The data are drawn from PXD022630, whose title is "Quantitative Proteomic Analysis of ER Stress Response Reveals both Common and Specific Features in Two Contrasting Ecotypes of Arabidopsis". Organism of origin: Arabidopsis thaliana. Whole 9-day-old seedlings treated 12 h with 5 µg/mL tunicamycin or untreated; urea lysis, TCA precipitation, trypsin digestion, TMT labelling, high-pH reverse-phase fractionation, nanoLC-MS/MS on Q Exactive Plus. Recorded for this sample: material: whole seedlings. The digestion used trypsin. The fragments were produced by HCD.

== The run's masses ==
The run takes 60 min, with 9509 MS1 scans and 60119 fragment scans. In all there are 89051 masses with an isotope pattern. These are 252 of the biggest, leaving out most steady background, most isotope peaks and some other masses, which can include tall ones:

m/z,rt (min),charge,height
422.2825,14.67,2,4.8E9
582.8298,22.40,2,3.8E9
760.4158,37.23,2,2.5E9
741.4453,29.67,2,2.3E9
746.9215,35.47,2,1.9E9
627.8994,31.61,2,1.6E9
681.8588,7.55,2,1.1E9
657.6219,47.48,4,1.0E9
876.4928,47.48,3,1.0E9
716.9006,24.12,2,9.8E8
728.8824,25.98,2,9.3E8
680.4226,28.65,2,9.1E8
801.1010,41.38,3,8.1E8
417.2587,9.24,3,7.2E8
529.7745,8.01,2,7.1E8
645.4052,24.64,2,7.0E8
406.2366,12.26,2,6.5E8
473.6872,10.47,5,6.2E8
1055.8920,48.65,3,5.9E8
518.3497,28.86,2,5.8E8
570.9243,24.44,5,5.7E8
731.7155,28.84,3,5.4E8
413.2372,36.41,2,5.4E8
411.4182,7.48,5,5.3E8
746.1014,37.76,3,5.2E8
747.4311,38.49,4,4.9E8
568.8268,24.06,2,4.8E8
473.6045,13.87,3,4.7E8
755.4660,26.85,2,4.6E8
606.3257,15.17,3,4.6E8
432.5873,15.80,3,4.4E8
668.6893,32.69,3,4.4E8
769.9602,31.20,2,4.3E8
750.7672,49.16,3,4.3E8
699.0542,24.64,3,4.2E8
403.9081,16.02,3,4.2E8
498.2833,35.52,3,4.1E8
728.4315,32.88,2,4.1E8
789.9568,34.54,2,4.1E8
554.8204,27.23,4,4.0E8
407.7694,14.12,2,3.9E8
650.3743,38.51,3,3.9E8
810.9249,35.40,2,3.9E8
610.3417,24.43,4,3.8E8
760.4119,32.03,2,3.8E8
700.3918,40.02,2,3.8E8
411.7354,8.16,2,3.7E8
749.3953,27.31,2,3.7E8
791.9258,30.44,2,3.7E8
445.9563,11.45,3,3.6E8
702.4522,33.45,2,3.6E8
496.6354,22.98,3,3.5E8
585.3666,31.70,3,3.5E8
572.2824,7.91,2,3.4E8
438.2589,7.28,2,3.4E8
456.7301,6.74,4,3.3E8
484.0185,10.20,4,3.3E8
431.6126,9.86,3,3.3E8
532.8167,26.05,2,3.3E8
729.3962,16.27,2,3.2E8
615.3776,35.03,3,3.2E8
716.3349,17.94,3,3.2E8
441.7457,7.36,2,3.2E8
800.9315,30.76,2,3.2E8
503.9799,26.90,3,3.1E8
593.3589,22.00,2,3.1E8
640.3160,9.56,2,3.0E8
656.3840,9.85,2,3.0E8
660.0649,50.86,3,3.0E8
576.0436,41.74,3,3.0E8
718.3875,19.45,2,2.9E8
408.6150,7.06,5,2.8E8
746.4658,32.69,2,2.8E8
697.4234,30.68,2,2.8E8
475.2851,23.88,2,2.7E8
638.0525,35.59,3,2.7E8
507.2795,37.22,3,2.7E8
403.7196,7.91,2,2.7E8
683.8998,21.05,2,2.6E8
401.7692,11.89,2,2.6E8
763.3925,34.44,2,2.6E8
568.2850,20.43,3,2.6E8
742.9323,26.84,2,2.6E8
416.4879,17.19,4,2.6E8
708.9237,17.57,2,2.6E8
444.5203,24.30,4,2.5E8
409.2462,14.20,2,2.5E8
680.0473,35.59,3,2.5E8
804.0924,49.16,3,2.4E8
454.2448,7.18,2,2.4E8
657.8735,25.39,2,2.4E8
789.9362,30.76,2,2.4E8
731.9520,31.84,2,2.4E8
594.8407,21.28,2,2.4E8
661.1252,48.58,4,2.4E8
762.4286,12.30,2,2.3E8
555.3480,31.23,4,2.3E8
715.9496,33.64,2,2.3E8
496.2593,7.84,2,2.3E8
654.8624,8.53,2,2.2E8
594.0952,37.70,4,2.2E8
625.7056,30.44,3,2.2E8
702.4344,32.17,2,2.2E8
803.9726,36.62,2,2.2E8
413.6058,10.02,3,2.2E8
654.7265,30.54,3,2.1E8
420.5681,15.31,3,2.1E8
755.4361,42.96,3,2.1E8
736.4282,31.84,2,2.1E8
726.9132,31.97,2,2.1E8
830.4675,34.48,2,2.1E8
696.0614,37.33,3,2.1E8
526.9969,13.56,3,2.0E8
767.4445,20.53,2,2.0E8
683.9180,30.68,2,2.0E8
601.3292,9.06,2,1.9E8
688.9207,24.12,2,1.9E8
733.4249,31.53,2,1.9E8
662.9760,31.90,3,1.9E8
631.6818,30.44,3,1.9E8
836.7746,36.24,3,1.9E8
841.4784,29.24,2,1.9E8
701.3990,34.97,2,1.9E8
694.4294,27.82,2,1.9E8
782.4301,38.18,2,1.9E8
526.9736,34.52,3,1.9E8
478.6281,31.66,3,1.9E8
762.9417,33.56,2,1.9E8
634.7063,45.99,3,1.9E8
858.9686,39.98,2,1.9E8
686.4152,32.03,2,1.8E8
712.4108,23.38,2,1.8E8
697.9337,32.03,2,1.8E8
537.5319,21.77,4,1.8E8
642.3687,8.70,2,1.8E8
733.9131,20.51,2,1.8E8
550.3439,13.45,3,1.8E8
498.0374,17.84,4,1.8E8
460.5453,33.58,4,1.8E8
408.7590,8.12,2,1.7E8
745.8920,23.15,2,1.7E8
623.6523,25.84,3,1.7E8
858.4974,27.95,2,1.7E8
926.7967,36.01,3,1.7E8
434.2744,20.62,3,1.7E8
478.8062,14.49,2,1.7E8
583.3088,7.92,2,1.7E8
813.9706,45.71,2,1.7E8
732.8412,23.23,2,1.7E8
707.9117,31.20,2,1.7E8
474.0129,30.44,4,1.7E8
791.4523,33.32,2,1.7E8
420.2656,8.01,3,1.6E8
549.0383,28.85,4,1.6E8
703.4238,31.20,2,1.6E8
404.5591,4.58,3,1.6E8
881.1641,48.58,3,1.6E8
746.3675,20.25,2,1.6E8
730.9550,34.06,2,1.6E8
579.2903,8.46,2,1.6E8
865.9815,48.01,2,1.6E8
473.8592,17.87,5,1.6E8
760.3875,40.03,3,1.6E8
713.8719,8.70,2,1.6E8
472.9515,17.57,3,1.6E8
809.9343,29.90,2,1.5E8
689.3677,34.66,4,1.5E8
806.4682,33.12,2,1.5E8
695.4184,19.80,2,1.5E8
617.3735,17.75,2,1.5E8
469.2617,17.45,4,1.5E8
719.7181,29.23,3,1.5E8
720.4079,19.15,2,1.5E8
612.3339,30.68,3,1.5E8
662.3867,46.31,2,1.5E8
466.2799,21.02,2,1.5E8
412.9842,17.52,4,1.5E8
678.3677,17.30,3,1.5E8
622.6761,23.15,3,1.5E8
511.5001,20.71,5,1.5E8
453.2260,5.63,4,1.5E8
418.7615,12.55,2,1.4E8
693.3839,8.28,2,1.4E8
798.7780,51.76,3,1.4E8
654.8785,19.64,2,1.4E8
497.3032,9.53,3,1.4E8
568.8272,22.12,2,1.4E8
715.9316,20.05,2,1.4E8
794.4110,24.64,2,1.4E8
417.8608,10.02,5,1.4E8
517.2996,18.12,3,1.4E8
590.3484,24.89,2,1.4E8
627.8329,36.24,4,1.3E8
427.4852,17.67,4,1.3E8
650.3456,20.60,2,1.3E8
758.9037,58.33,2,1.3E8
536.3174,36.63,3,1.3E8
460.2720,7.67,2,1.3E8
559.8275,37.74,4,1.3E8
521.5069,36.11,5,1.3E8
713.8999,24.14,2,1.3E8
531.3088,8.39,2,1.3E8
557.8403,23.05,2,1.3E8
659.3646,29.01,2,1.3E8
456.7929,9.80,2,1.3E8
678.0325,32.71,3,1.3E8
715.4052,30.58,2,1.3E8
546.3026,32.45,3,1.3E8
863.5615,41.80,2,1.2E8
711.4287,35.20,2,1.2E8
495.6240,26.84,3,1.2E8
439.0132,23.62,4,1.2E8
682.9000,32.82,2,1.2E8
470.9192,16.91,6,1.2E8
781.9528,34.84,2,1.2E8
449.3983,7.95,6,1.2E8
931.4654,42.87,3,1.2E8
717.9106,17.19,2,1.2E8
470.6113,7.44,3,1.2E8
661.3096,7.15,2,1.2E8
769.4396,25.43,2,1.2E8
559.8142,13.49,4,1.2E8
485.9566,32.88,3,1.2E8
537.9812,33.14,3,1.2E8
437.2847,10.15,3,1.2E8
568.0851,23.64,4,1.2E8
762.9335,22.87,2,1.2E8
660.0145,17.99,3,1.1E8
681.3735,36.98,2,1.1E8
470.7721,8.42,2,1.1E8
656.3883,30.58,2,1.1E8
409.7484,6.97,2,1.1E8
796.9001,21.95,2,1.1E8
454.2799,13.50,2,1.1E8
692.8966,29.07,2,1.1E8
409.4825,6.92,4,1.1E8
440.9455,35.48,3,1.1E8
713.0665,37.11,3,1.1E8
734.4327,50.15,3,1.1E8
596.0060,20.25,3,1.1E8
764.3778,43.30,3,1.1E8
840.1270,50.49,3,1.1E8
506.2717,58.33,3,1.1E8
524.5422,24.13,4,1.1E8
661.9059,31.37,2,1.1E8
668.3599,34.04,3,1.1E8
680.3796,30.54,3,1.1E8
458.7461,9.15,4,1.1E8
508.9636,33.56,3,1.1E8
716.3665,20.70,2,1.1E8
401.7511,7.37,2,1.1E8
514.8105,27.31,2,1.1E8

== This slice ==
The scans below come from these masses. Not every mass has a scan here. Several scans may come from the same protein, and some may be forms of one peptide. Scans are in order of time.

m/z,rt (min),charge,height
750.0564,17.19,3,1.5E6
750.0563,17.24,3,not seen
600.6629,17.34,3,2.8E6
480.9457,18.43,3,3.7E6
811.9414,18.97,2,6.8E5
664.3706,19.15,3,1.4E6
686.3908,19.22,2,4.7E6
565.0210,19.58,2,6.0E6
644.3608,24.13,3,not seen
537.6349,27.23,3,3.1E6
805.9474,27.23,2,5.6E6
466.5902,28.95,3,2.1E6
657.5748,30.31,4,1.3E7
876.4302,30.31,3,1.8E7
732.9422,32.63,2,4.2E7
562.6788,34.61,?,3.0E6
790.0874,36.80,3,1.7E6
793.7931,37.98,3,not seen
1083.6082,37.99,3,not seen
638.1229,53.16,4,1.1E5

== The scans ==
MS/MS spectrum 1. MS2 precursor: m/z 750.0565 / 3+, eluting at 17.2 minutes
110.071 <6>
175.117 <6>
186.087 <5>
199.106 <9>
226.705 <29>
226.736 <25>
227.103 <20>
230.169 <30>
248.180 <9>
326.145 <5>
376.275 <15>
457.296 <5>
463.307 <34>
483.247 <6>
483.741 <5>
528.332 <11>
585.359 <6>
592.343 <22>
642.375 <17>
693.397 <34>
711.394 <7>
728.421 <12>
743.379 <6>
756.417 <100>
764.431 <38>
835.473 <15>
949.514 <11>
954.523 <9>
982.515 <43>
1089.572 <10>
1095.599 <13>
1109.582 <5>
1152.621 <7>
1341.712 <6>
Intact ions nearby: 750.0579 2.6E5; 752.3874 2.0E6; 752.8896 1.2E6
Hits:
1. (tmt)-GLGAGGNPEIGM(ox)NAATESK(tmt), probability 99%
From: Cell division protein FtsZ homolog 2-2, chloroplastic (FTSZ2-2, Q9LXJ0)
Marked peaks:
376.275,y1+
463.307,y2+
592.343,y3+
693.397,y4+
764.431,y5+
835.473,y6+
949.514,y7+
457.296,b3+
528.332,b4+
585.359,b5+
642.375,b6+
756.417,b7+
982.515,b9+
1095.599,b10+
1152.621,b11+
1089.572,y9-CH4SO+
728.421,a7+
954.523,a9+
186.087,int. NA
199.106,int. PE-CO
227.103,int. PE
326.145,int. GGNP
230.169,cleaved tag

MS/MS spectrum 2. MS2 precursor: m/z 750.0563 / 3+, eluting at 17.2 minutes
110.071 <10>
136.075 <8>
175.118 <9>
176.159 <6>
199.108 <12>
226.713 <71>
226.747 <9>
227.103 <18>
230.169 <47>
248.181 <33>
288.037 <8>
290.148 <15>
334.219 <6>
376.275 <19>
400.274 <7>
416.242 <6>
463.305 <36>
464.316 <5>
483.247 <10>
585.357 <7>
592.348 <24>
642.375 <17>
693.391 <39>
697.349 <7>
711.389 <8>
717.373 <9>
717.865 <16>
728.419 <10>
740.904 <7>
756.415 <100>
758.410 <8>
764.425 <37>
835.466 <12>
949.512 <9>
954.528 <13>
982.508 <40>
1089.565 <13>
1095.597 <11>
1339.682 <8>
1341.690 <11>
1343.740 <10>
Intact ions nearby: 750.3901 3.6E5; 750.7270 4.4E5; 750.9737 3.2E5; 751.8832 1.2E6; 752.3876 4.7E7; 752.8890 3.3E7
The same precursor as scan 1 and at about the same time. The peaks in common include that scan's b10+, y1+, y2+, y3+, y4+, y5+, y6+ and y7+.
Hits:
1. (tmt)-GLGAGGNPEIGM(ox)NAATESK(tmt), probability 99%
From: Cell division protein FtsZ homolog 2-2, chloroplastic (FTSZ2-2, Q9LXJ0)
Marked peaks:
376.275,y1+
463.305,y2+
592.348,y3+
693.391,y4+
764.425,y5+
835.466,y6+
949.512,y7+
400.274,b2+
585.357,b5+
642.375,b6+
756.415,b7+
982.508,b9+
1095.597,b10+
1089.565,y9-CH4SO+
728.419,a7+
954.528,a9+
199.108,int. PE-CO
227.103,int. PE
230.169,cleaved tag
464.316,y2+ iso1

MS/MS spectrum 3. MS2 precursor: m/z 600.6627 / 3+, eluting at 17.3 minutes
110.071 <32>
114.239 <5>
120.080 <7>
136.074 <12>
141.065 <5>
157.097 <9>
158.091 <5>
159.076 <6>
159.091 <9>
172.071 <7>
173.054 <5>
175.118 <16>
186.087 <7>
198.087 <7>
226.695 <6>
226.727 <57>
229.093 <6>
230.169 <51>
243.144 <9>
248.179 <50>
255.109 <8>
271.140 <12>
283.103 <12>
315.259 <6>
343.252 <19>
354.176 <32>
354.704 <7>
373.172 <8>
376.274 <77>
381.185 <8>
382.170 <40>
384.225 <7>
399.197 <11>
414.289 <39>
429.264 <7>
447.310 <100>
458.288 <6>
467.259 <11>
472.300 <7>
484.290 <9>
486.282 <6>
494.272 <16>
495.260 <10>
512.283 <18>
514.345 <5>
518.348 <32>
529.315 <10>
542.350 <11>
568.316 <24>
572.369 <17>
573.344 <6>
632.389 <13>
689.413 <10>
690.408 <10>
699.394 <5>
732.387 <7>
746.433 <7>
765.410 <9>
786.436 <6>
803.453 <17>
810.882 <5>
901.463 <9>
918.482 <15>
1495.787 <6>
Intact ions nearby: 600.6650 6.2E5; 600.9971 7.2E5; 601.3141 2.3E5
Hits:
1. QGGGVIITGVDGGGNAAK(tmt), probability 99%
From: hypothetical protein (AXX17_At5g16810, A0A178UM81)
Marked peaks:
376.274,y1+
447.310,y2+
518.348,y3+
632.389,y4+
689.413,y5+
746.433,y6+
803.453,y7+
918.482,y8+
186.087,b2+
399.197,b5+
512.283,b6+
786.436,y7-NH3+
901.463,y8-NH3+
283.103,b4-NH3+
381.185,b5-H2O+
382.170,b5-NH3+
494.272,b6-H2O+
158.091,a2+
484.290,a6+
141.065,int. TG-H2O
157.097,int. GV
159.076,int. TG
172.071,int. GN
173.054,int. DG
229.093,int. GGN
271.140,int. GGGV
373.172,int. TGVD
230.169,cleaved tag

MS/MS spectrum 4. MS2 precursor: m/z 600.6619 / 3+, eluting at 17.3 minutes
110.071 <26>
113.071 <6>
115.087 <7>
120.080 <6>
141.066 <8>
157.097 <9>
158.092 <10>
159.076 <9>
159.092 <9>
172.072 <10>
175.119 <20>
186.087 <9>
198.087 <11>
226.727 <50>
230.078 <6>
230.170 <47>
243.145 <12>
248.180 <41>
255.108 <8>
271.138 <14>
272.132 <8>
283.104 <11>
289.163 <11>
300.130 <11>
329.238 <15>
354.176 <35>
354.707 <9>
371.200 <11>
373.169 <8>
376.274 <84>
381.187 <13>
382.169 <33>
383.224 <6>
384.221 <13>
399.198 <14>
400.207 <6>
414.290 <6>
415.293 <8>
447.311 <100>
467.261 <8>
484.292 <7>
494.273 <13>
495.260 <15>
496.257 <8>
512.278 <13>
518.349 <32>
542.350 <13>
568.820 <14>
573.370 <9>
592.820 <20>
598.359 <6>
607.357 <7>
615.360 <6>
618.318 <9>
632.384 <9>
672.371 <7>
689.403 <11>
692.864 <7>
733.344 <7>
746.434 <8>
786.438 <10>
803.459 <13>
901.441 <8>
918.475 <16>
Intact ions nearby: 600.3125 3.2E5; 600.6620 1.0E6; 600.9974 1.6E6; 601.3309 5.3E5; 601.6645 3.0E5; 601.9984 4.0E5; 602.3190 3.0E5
Same precursor as scan 3 and at about the same time. Shared peaks include scan 3's y1+, y2+, y3+, y4+, y5+, y6+, y7+ and y8+.
Hits:
1. QGGGVIITGVDGGGNAAK(tmt), probability 99%
From: hypothetical protein (AXX17_At5g16810, A0A178UM81)
Marked peaks:
376.274,y1+
447.311,y2+
518.349,y3+
632.384,y4+
689.403,y5+
746.434,y6+
803.459,y7+
918.475,y8+
186.087,b2+
300.130,b4+
399.198,b5+
512.278,b6+
615.360,y4-NH3+
283.104,b4-NH3+
381.187,b5-H2O+
382.169,b5-NH3+
494.273,b6-H2O+
495.260,b6-NH3+
607.357,b7-H2O+
158.092,a2+
272.132,a4+
371.200,a5+
484.292,a6+
141.066,int. TG-H2O
157.097,int. GV
159.076,int. TG
172.072,int. GN
230.078,int. DGG
271.138,int. GGGV
373.169,int. TGVD
230.170,cleaved tag
400.207,b5+ iso1
496.257,b6-NH3+ iso1

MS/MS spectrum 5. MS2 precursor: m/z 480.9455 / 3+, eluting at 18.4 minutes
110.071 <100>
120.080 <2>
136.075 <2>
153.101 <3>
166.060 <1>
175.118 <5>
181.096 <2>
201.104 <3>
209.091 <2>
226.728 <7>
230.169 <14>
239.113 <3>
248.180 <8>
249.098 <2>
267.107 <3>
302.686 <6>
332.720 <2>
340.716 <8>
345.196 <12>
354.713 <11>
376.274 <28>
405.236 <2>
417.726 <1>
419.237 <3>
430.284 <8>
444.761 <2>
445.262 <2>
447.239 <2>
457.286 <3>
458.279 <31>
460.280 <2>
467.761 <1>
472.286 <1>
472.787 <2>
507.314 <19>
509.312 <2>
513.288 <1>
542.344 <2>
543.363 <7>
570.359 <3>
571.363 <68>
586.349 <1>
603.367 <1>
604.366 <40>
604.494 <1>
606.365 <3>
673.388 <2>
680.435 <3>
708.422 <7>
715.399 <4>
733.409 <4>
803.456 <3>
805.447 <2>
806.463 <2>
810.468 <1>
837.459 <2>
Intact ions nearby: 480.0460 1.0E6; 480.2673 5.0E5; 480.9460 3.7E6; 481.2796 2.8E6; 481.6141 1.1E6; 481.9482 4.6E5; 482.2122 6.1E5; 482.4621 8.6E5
Hits:
1. (tmt)-DILHEPMK(tmt), probability 99%
From: Peroxisome biogenesis protein 19-1 (PEX19-1, Q9SRQ3) (or a close relative)
Marked peaks:
376.274,y1+
507.314,y2+
604.366,y3+
302.686,y3++
733.409,y4+
345.196,b1+
458.279,b2+
571.363,b3+
708.422,b4+
354.713,b4++
837.459,b5+
419.237,b5++
467.761,b6++
586.349,y3-H2O+
715.399,y4-H2O+
430.284,a2+
543.363,a3+
680.435,a4+
239.113,int. HE-CO
249.098,int. HE-H2O
267.107,int. HE
110.071,H immonium
230.169,cleaved tag

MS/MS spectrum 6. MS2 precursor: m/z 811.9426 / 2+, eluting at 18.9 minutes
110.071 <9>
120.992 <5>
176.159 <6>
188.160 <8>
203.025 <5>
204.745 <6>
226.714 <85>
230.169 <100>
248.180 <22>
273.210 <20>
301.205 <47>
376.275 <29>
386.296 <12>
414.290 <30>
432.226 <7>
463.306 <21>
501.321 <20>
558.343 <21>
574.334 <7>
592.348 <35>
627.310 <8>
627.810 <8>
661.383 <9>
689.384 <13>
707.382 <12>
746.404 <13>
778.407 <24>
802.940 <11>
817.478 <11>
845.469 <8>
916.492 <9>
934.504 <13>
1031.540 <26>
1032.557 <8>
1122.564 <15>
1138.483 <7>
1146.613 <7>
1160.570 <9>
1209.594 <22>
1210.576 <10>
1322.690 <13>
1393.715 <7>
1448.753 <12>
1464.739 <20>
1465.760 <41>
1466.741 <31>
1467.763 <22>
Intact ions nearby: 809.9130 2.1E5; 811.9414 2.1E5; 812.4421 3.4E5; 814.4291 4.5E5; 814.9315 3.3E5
Hits:
1. (tmt)-AISGMGVADESK(tmt), probability 99%
From: Actin-depolymerizing factor 6 (ADF6, Q9ZSK2)
Marked peaks:
376.275,y1+
463.306,y2+
592.348,y3+
707.382,y4+
778.407,y5+
934.504,y7+
1122.564,y9+
1209.594,y10+
1322.690,y11+
301.205,b1+
414.290,b2+
501.321,b3+
558.343,b4+
689.384,b5+
746.404,b6+
845.469,b7+
1031.540,b9+
1160.570,b10+
574.334,y3-H2O+
273.210,a1+
386.296,a2+
661.383,a5+
817.478,a7+
802.940,precursor-H2O++
230.169,cleaved tag
1032.557,b9+ iso1

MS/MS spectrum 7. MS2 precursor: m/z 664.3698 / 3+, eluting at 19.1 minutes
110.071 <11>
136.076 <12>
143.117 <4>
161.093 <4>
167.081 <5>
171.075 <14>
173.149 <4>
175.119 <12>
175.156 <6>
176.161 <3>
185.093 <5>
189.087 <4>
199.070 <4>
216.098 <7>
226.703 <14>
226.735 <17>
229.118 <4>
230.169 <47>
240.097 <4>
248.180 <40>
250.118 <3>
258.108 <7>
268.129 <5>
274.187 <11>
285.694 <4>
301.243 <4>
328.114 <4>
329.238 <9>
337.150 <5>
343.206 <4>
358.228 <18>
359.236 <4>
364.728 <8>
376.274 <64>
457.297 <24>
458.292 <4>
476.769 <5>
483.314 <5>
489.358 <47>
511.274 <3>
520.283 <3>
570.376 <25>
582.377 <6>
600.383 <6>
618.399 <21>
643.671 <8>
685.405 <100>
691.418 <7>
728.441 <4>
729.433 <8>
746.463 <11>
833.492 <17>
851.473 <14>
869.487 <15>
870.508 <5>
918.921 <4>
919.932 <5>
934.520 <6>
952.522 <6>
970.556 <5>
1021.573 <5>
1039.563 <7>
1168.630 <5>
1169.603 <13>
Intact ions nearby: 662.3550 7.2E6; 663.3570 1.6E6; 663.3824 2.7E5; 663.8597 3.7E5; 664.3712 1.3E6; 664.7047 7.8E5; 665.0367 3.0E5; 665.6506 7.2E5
Hits:
1. (tmt)-QVIDPSTSTSQEIK(tmt), probability 99%
From: Flocculation protein (DUF1296) (At3g07660, Q0WUY5)
Marked peaks:
376.274,y1+
489.358,y2+
618.399,y3+
746.463,y4+
833.492,y5+
934.520,y6+
1021.573,y7+
358.228,b1+
457.297,b2+
570.376,b3+
685.405,b4+
869.487,b6+
970.556,b7+
600.383,y3-H2O+
728.441,y4-H2O+
729.433,y4-NH3+
364.728,y4-H2O++
851.473,b6-H2O+
952.522,b7-H2O+
1039.563,b8-H2O+
161.093,int. ST-CO
167.081,int. PS-H2O
171.075,int. ST-H2O
185.093,int. PS
189.087,int. ST
216.098,int. SQ
229.118,int. ID
240.097,int. QE-H2O
258.108,int. QE
230.169,cleaved tag
359.236,b1+ iso1

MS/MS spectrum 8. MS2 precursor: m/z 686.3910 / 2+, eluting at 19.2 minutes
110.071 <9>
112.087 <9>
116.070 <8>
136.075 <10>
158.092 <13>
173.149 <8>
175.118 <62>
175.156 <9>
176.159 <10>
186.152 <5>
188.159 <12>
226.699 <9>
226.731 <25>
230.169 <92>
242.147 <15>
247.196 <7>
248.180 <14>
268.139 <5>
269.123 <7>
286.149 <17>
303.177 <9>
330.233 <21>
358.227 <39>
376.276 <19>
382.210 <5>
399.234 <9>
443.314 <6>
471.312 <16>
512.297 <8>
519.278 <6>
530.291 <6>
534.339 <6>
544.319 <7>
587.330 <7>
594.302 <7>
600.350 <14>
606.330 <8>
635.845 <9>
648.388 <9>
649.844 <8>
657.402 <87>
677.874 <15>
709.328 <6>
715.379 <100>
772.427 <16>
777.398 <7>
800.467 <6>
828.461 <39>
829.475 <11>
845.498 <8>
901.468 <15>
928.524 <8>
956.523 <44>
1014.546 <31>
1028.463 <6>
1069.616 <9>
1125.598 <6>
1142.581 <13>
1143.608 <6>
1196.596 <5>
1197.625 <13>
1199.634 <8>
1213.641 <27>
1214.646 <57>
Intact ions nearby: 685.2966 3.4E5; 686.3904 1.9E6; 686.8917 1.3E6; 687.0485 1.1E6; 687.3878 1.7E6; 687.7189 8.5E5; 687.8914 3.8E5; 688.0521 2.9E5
Hits:
1. (tmt)-QLEDLQIQR, probability 99%
From: Flocculation protein (DUF1296) (At3g07660, Q0WUY5)
Marked peaks:
175.118,y1+
303.177,y2+
544.319,y4+
657.402,y5+
772.427,y6+
901.468,y7+
1014.546,y8+
358.227,b1+
471.312,b2+
600.350,b3+
715.379,b4+
828.461,b5+
956.523,b6+
1069.616,b7+
158.092,y1-NH3+
286.149,y2-NH3+
399.234,y3-NH3+
330.233,a1+
443.314,a2+
800.467,a5+
928.524,a6+
677.874,precursor-NH3++
242.147,int. LQ
112.087,R-NH3 immonium
230.169,cleaved tag
829.475,b5+ iso1

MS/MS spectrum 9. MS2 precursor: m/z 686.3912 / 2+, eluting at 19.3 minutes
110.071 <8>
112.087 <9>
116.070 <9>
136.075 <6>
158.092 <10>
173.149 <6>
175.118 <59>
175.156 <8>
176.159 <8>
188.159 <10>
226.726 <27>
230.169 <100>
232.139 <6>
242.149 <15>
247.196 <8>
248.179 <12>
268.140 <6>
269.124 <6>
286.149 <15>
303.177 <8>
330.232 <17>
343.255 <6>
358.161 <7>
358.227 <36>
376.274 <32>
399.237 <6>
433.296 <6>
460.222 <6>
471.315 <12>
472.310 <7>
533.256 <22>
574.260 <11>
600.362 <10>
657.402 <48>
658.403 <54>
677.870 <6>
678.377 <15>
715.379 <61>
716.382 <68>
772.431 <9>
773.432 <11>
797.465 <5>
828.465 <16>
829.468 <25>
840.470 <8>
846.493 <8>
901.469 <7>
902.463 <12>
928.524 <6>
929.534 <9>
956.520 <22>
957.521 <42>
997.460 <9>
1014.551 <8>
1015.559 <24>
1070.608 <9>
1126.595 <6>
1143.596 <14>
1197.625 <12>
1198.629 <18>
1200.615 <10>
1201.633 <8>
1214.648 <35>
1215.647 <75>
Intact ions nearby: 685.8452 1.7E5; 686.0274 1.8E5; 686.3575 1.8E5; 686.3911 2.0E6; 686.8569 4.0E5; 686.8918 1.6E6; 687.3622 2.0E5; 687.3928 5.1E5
Same precursor as scan 8 and at about the same time. Shared peaks include scan 8's b5+, b6+, y1+, y2+, y5+, y6+, y7+ and y8+.
Hits:
1. (tmt)-QLEDLQIQR, probability 99%
From: Flocculation protein (DUF1296) (At3g07660, Q0WUY5)
Marked peaks:
175.118,y1+
303.177,y2+
657.402,y5+
772.431,y6+
901.469,y7+
1014.551,y8+
358.227,b1+
471.315,b2+
715.379,b4+
828.465,b5+
956.520,b6+
158.092,y1-NH3+
286.149,y2-NH3+
399.237,y3-NH3+
330.232,a1+
928.524,a6+
677.870,precursor-NH3++
358.161,int. LED
112.087,R-NH3 immonium
230.169,cleaved tag

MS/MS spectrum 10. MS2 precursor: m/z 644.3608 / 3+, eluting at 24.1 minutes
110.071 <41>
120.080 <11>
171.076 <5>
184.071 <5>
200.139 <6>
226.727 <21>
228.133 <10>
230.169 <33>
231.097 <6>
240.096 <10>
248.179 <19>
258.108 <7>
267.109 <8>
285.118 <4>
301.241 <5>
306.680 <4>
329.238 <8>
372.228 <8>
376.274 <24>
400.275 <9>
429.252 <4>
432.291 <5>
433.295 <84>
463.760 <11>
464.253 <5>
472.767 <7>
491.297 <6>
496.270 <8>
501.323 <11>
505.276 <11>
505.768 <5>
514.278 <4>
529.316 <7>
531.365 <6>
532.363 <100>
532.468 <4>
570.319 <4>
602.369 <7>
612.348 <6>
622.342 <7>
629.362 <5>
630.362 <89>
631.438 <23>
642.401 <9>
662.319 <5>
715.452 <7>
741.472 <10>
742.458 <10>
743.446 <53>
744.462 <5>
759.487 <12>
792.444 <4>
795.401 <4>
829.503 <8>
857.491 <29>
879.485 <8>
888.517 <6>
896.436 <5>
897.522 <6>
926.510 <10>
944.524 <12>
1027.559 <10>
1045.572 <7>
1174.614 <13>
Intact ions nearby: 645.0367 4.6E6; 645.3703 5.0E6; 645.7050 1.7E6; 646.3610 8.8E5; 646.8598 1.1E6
Hits:
1. (tmt)-DIALVSSHSAVMDK(tmt), probability 99%
From: Flocculation protein (DUF1296) (At3g07660, Q0WUY5)
Marked peaks:
376.274,y1+
491.297,y2+
622.342,y3+
792.444,y5+
879.485,y6+
529.316,b3+
642.401,b4+
741.472,b5+
570.319,b9++
897.522,b7-H2O+
501.323,a3+
110.071,H immonium
230.169,cleaved tag

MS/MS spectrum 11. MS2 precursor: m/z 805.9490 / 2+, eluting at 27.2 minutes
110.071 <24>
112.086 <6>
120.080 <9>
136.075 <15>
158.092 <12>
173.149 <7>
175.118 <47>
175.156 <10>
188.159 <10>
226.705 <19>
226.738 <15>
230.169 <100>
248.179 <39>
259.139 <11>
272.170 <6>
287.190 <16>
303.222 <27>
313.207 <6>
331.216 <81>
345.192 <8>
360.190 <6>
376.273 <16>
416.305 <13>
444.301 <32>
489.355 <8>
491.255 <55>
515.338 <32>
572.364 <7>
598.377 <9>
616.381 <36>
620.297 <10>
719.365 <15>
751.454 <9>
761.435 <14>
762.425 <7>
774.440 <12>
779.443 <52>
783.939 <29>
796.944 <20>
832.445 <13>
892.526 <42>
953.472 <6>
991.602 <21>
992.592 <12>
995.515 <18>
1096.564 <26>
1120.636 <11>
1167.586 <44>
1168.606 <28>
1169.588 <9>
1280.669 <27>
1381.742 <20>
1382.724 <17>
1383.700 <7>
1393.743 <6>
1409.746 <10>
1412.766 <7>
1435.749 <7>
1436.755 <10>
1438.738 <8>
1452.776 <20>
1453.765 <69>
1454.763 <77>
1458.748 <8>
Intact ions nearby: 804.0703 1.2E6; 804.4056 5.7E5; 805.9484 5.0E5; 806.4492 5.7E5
Hits:
1. (tmt)-TIATYIVEGGTTR, probability 99%
From: Uroporphyrinogen decarboxylase 1, chloroplastic (HEME1, Q93ZB6)
Marked peaks:
175.118,y1+
491.255,y5+
620.297,y6+
719.365,y7+
360.190,y7++
832.445,y8+
995.515,y9+
1096.564,y10+
1167.586,y11+
1280.669,y12+
331.216,b1+
444.301,b2+
515.338,b3+
616.381,b4+
779.443,b5+
892.526,b6+
991.602,b7+
1120.636,b8+
1436.755,b12+
158.092,y1-NH3+
259.139,y2-NH3+
598.377,b4-H2O+
761.435,b5-H2O+
303.222,a1+
416.305,a2+
751.454,a5+
796.944,precursor-H2O++
112.086,R-NH3 immonium
136.075,Y immonium
230.169,cleaved tag
762.425,b5-H2O+ iso1
992.592,b7+ iso1
1168.606,y11+ iso1

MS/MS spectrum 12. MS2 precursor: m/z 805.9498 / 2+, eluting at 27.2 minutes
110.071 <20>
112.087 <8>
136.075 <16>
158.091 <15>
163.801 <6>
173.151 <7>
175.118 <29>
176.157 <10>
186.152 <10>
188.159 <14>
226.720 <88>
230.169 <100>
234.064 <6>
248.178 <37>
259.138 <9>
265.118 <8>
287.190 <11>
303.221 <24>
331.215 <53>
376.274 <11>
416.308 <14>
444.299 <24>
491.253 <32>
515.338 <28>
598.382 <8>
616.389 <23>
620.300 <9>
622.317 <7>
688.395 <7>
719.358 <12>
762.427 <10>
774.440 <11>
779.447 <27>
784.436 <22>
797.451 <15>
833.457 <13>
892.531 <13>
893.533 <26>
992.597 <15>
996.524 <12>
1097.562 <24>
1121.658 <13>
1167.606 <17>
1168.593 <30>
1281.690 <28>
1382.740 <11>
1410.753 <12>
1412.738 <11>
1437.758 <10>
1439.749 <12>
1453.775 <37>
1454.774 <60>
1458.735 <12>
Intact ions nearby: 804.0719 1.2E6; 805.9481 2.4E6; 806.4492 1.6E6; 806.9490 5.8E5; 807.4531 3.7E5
The same precursor as scan 11 and at about the same time. Shared peaks include that scan's b4+, b5+, b6+, y1+, y5+, y6+, y7+ and y11+.
Hits:
1. (tmt)-TIATYIVEGGTTR, probability 99%
From: Uroporphyrinogen decarboxylase 1, chloroplastic (HEME1, Q93ZB6)
Marked peaks:
175.118,y1+
491.253,y5+
620.300,y6+
719.358,y7+
1167.606,y11+
331.215,b1+
444.299,b2+
515.338,b3+
616.389,b4+
779.447,b5+
892.531,b6+
158.091,y1-NH3+
259.138,y2-NH3+
598.382,b4-H2O+
303.221,a1+
416.308,a2+
797.451,precursor-NH3++
112.087,R-NH3 immonium
136.075,Y immonium
230.169,cleaved tag

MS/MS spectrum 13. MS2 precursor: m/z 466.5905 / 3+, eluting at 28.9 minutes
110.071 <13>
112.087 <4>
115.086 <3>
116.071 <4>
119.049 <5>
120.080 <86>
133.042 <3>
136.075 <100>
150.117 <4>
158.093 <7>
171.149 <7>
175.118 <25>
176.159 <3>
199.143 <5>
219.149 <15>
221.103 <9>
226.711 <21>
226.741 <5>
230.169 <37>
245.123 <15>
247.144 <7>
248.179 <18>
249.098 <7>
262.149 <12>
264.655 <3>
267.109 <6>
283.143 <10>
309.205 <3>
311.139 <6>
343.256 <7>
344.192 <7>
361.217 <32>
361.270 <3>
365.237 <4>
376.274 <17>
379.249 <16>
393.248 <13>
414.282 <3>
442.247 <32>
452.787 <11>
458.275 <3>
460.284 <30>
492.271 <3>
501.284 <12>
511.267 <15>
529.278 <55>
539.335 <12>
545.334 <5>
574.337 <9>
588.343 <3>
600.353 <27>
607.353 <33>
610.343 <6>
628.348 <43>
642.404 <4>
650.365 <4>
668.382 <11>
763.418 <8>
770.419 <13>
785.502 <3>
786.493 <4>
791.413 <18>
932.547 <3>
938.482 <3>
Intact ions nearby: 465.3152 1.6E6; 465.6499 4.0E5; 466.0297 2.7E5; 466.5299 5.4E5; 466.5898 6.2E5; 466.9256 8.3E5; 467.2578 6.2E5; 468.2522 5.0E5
Hits:
1. (tmt)-PDSVYFVVSR, probability 99%
From: hypothetical protein (AXX17_At5g16810, A0A178UM81)
Marked peaks:
175.118,y1+
262.149,y2+
361.217,y3+
460.284,y4+
607.353,y5+
770.419,y6+
442.247,b2+
529.278,b3+
628.348,b4+
791.413,b5+
938.482,b6+
158.093,y1-NH3+
245.123,y2-NH3+
344.192,y3-NH3+
511.267,b3-H2O+
610.343,b4-H2O+
501.284,a3+
600.353,a4+
763.418,a5+
171.149,int. VV-CO
199.143,int. VV
219.149,int. FV-CO
247.144,int. FV
283.143,int. YF-CO
311.139,int. YF
112.087,R-NH3 immonium
120.080,F immonium
136.075,Y immonium
230.169,cleaved tag

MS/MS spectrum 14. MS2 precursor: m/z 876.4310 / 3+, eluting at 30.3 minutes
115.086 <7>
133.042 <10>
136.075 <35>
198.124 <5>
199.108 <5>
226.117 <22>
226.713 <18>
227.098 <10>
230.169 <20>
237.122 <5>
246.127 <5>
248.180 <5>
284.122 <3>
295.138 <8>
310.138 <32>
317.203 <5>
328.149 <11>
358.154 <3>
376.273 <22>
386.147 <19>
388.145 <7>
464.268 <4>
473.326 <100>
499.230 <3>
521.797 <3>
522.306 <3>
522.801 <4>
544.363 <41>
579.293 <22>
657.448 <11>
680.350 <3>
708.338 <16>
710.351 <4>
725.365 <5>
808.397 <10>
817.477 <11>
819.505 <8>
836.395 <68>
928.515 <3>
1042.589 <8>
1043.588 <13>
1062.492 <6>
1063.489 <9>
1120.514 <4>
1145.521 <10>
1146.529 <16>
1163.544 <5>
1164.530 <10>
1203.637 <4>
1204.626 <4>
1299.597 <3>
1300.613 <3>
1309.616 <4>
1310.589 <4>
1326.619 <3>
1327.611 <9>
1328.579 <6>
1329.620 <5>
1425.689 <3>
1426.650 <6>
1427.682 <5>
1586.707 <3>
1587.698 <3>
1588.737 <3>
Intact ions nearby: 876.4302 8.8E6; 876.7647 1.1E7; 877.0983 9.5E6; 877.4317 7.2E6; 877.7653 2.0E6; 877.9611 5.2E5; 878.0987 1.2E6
Hits:
1. (tmt)-SFDEQPETYVC(cam)PQC(cam)IAPK(tmt), probability 99%
From: hypothetical protein (AXX17_At5g16810, A0A178UM81)
Marked peaks:
376.273,y1+
473.326,y2+
544.363,y3+
657.448,y4+
817.477,y5+
1042.589,y7+
521.797,y7++
317.203,b1+
464.268,b2+
579.293,b3+
708.338,b4+
836.395,b5+
1062.492,b7+
1163.544,b8+
928.515,y6-NH3+
1145.521,b8-H2O+
680.350,a4+
808.397,a5+
198.124,int. QP-CO
199.108,int. PE-CO
226.117,int. QP
227.098,int. PE
310.138,int. PET-H2O
328.149,int. PET
386.147,int. C(cam)PQ
499.230,int. PQC(cam)I
133.042,C(cam) immonium
136.075,Y immonium
230.169,cleaved tag
522.306,y7++ iso1
522.801,y7++ iso2

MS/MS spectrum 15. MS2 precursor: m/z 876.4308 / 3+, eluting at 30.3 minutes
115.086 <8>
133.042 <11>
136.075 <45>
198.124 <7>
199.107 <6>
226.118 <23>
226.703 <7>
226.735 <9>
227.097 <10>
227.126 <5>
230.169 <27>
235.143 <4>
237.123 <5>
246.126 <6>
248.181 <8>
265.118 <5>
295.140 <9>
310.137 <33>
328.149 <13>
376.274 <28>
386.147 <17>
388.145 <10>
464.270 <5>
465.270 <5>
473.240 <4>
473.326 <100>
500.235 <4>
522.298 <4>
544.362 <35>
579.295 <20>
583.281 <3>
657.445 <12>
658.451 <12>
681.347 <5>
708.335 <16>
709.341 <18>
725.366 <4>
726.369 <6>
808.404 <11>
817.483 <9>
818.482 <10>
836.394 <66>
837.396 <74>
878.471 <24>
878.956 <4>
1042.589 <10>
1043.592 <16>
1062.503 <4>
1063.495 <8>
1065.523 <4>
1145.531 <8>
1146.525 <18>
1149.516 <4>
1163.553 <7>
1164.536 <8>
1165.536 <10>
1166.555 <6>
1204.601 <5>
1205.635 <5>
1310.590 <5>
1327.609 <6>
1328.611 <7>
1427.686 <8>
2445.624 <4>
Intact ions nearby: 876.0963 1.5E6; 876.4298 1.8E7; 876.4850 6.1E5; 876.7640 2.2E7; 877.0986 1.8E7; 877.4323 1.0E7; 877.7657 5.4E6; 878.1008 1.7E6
Same precursor as scan 14 and at about the same time. Shared peaks include scan 14's b5+, b7+, y1+, y2+, y3+, y4+, y5+ and y7+.
Hits:
1. (tmt)-SFDEQPETYVC(cam)PQC(cam)IAPK(tmt), probability 99%
From: hypothetical protein (AXX17_At5g16810, A0A178UM81)
Marked peaks:
376.274,y1+
473.326,y2+
544.362,y3+
657.445,y4+
817.483,y5+
1042.589,y7+
464.270,b2+
579.295,b3+
708.335,b4+
836.394,b5+
1062.503,b7+
1145.531,b8-H2O+
1146.525,b8-NH3+
808.404,a5+
198.124,int. QP-CO
199.107,int. PE-CO
226.118,int. QP
227.097,int. PE
237.123,int. TY-CO
265.118,int. TY
310.137,int. PET-H2O
328.149,int. PET
386.147,int. C(cam)PQ
133.042,C(cam) immonium
136.075,Y immonium
230.169,cleaved tag

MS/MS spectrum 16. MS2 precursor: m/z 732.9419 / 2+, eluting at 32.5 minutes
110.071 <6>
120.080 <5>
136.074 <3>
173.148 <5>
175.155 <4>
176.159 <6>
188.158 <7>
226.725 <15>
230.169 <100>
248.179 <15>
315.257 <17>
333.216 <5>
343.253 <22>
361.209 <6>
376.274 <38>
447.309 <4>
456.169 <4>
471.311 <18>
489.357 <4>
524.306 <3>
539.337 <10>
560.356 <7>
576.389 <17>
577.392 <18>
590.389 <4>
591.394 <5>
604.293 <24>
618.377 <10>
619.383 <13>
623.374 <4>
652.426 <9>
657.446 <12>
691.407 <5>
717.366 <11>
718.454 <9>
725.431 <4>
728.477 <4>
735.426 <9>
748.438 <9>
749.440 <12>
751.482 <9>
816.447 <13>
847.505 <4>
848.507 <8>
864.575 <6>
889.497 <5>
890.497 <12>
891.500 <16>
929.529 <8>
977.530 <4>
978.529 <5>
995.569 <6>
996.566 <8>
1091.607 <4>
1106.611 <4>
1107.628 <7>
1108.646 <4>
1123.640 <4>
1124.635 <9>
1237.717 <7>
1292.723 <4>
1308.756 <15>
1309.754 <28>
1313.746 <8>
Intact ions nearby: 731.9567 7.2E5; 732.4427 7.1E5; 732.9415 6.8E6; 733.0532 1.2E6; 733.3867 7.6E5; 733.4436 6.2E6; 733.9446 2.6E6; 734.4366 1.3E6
Hits:
1. (tmt)-LQFVGDSLK(tmt), probability 99%
From: Uroporphyrinogen decarboxylase 1, chloroplastic (HEME1, Q93ZB6)
Marked peaks:
376.274,y1+
489.357,y2+
576.389,y3+
748.438,y5+
847.505,y6+
343.253,b1+
471.311,b2+
618.377,b3+
889.497,b6+
315.257,a1+
590.389,a3+
120.080,F immonium
230.169,cleaved tag

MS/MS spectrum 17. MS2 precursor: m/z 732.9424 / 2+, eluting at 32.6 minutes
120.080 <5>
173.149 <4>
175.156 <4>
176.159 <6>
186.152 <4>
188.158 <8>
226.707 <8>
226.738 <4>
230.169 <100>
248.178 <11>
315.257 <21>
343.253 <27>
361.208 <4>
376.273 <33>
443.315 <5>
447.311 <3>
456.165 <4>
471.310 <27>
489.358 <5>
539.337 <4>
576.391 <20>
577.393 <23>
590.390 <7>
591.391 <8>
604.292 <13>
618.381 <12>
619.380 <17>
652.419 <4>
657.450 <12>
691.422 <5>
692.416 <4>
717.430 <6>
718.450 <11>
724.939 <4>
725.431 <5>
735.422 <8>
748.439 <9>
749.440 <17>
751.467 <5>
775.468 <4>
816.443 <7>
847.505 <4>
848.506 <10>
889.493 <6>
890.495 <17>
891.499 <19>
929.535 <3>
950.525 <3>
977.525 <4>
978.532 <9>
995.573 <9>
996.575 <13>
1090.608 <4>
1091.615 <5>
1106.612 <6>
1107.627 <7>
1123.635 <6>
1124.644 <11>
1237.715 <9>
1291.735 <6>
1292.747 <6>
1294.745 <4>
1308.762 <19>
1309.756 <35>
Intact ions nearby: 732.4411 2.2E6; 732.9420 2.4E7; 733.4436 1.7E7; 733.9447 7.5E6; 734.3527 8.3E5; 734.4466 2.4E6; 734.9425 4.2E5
The same precursor as scan 16 and at about the same time. Shared peaks include scan 16's b2+, b3+, b6+, y1+, y2+, y3+, y5+ and y6+.
Hits:
1. (tmt)-LQFVGDSLK(tmt), probability 99%
From: Uroporphyrinogen decarboxylase 1, chloroplastic (HEME1, Q93ZB6)
Marked peaks:
376.273,y1+
489.358,y2+
576.391,y3+
691.422,y4+
748.439,y5+
847.505,y6+
343.253,b1+
471.310,b2+
618.381,b3+
889.493,b6+
315.257,a1+
443.315,a2+
590.390,a3+
120.080,F immonium
230.169,cleaved tag

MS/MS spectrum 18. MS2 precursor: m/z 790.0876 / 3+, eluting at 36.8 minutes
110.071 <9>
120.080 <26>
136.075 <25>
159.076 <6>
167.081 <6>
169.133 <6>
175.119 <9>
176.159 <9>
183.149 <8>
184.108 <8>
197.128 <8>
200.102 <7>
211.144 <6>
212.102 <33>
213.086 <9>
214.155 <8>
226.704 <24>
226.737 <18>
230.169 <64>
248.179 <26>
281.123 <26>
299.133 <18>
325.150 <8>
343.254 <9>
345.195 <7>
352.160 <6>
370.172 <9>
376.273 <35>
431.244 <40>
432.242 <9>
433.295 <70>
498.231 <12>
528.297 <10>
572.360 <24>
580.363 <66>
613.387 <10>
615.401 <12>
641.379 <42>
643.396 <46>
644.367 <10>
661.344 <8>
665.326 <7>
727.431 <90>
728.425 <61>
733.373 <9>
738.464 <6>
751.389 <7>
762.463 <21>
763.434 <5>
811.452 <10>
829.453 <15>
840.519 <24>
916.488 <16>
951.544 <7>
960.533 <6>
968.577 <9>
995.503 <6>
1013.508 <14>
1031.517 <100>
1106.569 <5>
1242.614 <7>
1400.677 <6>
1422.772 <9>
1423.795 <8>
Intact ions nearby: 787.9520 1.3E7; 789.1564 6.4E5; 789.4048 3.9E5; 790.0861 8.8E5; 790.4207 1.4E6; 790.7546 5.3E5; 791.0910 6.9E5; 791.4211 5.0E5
Hits:
1. (tmt)-SNPLSTSDPNSAQIFFGK(tmt), probability 99%
From: Non-specific phospholipase C3 (NPC3, Q9SRQ6)
Marked peaks:
376.273,y1+
433.295,y2+
580.363,y3+
727.431,y4+
840.519,y5+
968.577,y6+
431.244,b2+
528.297,b3+
641.379,b4+
829.453,b6+
916.488,b7+
1031.517,b8+
1242.614,b10+
1400.677,b12+
951.544,y6-NH3+
811.452,b6-H2O+
1013.508,b8-H2O+
613.387,a4+
159.076,int. SA
183.149,int. PL-CO
184.108,int. NP-CO
200.102,int. AQ
211.144,int. PL
212.102,int. NP
213.086,int. DP
281.123,int. PNS-H2O
299.133,int. PNS
352.160,int. FFG
370.172,int. PNSA
498.231,int. PNSAQ
120.080,F immonium
230.169,cleaved tag
432.242,b2+ iso1
728.425,y4+ iso1

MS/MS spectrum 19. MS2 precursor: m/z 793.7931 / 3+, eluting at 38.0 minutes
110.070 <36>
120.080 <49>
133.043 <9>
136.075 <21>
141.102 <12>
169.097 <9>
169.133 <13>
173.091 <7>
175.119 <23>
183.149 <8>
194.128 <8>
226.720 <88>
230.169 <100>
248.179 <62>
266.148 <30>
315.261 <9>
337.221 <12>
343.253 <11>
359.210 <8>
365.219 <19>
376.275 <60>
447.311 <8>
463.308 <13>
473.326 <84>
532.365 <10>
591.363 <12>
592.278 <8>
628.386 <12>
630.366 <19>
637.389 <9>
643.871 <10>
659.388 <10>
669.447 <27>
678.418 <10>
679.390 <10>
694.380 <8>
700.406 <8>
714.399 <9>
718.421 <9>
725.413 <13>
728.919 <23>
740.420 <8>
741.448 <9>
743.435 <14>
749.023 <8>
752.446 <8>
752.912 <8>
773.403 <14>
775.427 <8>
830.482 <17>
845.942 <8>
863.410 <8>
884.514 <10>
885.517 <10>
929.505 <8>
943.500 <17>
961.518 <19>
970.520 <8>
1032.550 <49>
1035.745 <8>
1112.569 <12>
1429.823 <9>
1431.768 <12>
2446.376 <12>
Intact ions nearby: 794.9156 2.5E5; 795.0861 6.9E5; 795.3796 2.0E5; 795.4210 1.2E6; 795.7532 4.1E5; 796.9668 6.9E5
Hits:
1. (tmt)-IASEISMAPPAVVSQPVPK(tmt), probability 99%
From: Zinc finger CCCH domain-containing protein 19 (NERD, Q9SIV5)
Marked peaks:
376.275,y1+
473.326,y2+
669.447,y4+
343.253,b1+
630.366,b4+
743.435,b5+
830.482,b6+
961.518,b7+
1032.550,b8+
943.500,b7-H2O+
315.261,a1+
266.148,int. APP
365.219,int. PPAV
230.169,cleaved tag

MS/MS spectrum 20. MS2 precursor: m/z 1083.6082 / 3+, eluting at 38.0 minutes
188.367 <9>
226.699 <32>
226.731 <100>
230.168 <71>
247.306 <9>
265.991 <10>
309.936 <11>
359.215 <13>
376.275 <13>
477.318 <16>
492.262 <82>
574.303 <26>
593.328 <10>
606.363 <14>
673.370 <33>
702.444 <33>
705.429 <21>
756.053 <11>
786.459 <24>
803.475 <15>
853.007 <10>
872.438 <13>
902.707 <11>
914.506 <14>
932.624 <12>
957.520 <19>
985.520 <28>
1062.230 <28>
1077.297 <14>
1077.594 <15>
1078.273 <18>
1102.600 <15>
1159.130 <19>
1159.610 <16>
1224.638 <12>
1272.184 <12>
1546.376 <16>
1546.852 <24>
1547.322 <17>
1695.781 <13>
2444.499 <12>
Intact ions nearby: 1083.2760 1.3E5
Hits:
1. (tmt)-EQSVLQSTVVNEVSDK(tmt)DLIVETK(tmt) picked at isotope +1, probability 95%
From: Ethylene-insensitive protein 2 (EIN2, Q9S814)
Marked peaks:
376.275,y1+
477.318,y2+
606.363,y3+
705.429,y4+
702.444,y8++
803.475,y10++
853.007,y11++
359.215,b1+
574.303,b3+
673.370,b4+
786.459,b5+
914.506,b6+
1102.600,b8+
1159.130,b17++
1272.184,b19++
230.168,y2-H2O++
1077.297,precursor-H2O+++
1077.594,precursor-NH3+++

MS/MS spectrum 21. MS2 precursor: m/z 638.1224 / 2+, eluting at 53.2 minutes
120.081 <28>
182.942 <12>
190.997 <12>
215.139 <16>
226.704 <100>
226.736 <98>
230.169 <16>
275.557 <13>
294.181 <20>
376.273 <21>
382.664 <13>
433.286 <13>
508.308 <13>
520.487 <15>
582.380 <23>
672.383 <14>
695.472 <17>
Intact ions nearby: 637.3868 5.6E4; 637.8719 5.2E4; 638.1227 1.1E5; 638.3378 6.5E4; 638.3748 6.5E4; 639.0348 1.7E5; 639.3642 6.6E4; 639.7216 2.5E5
Hits: unidentified

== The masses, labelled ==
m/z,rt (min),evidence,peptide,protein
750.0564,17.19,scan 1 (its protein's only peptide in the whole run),(tmt)-GLGAGGNPEIGM(ox)NAATESK(tmt),FTSZ2-2 (rests on one peptide)
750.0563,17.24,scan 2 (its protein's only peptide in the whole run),(tmt)-GLGAGGNPEIGM(ox)NAATESK(tmt),FTSZ2-2 (rests on one peptide)
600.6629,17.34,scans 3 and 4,QGGGVIITGVDGGGNAAK(tmt),hypothetical protein (A0A178UM81)
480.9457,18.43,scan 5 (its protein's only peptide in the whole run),(tmt)-DILHEPMK(tmt),PEX19-1 (or a close relative) (rests on one peptide)
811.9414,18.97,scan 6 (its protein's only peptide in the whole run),(tmt)-AISGMGVADESK(tmt),ADF6 (rests on one peptide)
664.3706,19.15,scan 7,(tmt)-QVIDPSTSTSQEIK(tmt),Flocculation protein (DUF1296) (Q0WUY5)
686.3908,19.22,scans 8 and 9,(tmt)-QLEDLQIQR,Flocculation protein (DUF1296) (Q0WUY5)
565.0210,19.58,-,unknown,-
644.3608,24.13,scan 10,(tmt)-DIALVSSHSAVMDK(tmt),Flocculation protein (DUF1296) (Q0WUY5)
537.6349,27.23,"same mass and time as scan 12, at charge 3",(tmt)-TIATYIVEGGTTR,HEME1
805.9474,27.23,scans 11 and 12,(tmt)-TIATYIVEGGTTR,HEME1
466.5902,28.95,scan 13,(tmt)-PDSVYFVVSR,hypothetical protein (A0A178UM81)
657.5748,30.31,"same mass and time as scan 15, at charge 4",(tmt)-SFDEQPETYVC(cam)PQC(cam)IAPK(tmt),hypothetical protein (A0A178UM81)
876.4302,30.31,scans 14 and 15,(tmt)-SFDEQPETYVC(cam)PQC(cam)IAPK(tmt),hypothetical protein (A0A178UM81)
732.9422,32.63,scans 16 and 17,(tmt)-LQFVGDSLK(tmt),HEME1
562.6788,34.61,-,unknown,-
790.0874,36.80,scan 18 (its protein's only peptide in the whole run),(tmt)-SNPLSTSDPNSAQIFFGK(tmt),NPC3 (rests on one peptide)
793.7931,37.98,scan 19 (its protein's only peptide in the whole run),(tmt)-IASEISMAPPAVVSQPVPK(tmt),NERD (rests on one peptide)
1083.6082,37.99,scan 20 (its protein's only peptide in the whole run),(tmt)-EQSVLQSTVVNEVSDK(tmt)DLIVETK(tmt) picked at isotope +1,EIN2 (rests on one peptide)
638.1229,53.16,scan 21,unknown,-

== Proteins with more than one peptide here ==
- Scans 3, 4, 13, 14 and 15: 3 peptides of hypothetical protein (AXX17_At5g16810, A0A178UM81). These scans cover residues 102-119, 156-165 and 211-228 of its 271 residues.
- Scans 7, 8, 9 and 10: 3 peptides of Flocculation protein (DUF1296) (At3g07660, Q0WUY5). These scans cover residues 122-135, 138-151 and 358-366 of its 841 residues.
- Scans 11, 12, 16 and 17: 2 peptides of Uroporphyrinogen decarboxylase 1, chloroplastic (HEME1, Q93ZB6). These scans cover residues 173-181 and 202-214 of its 418 residues.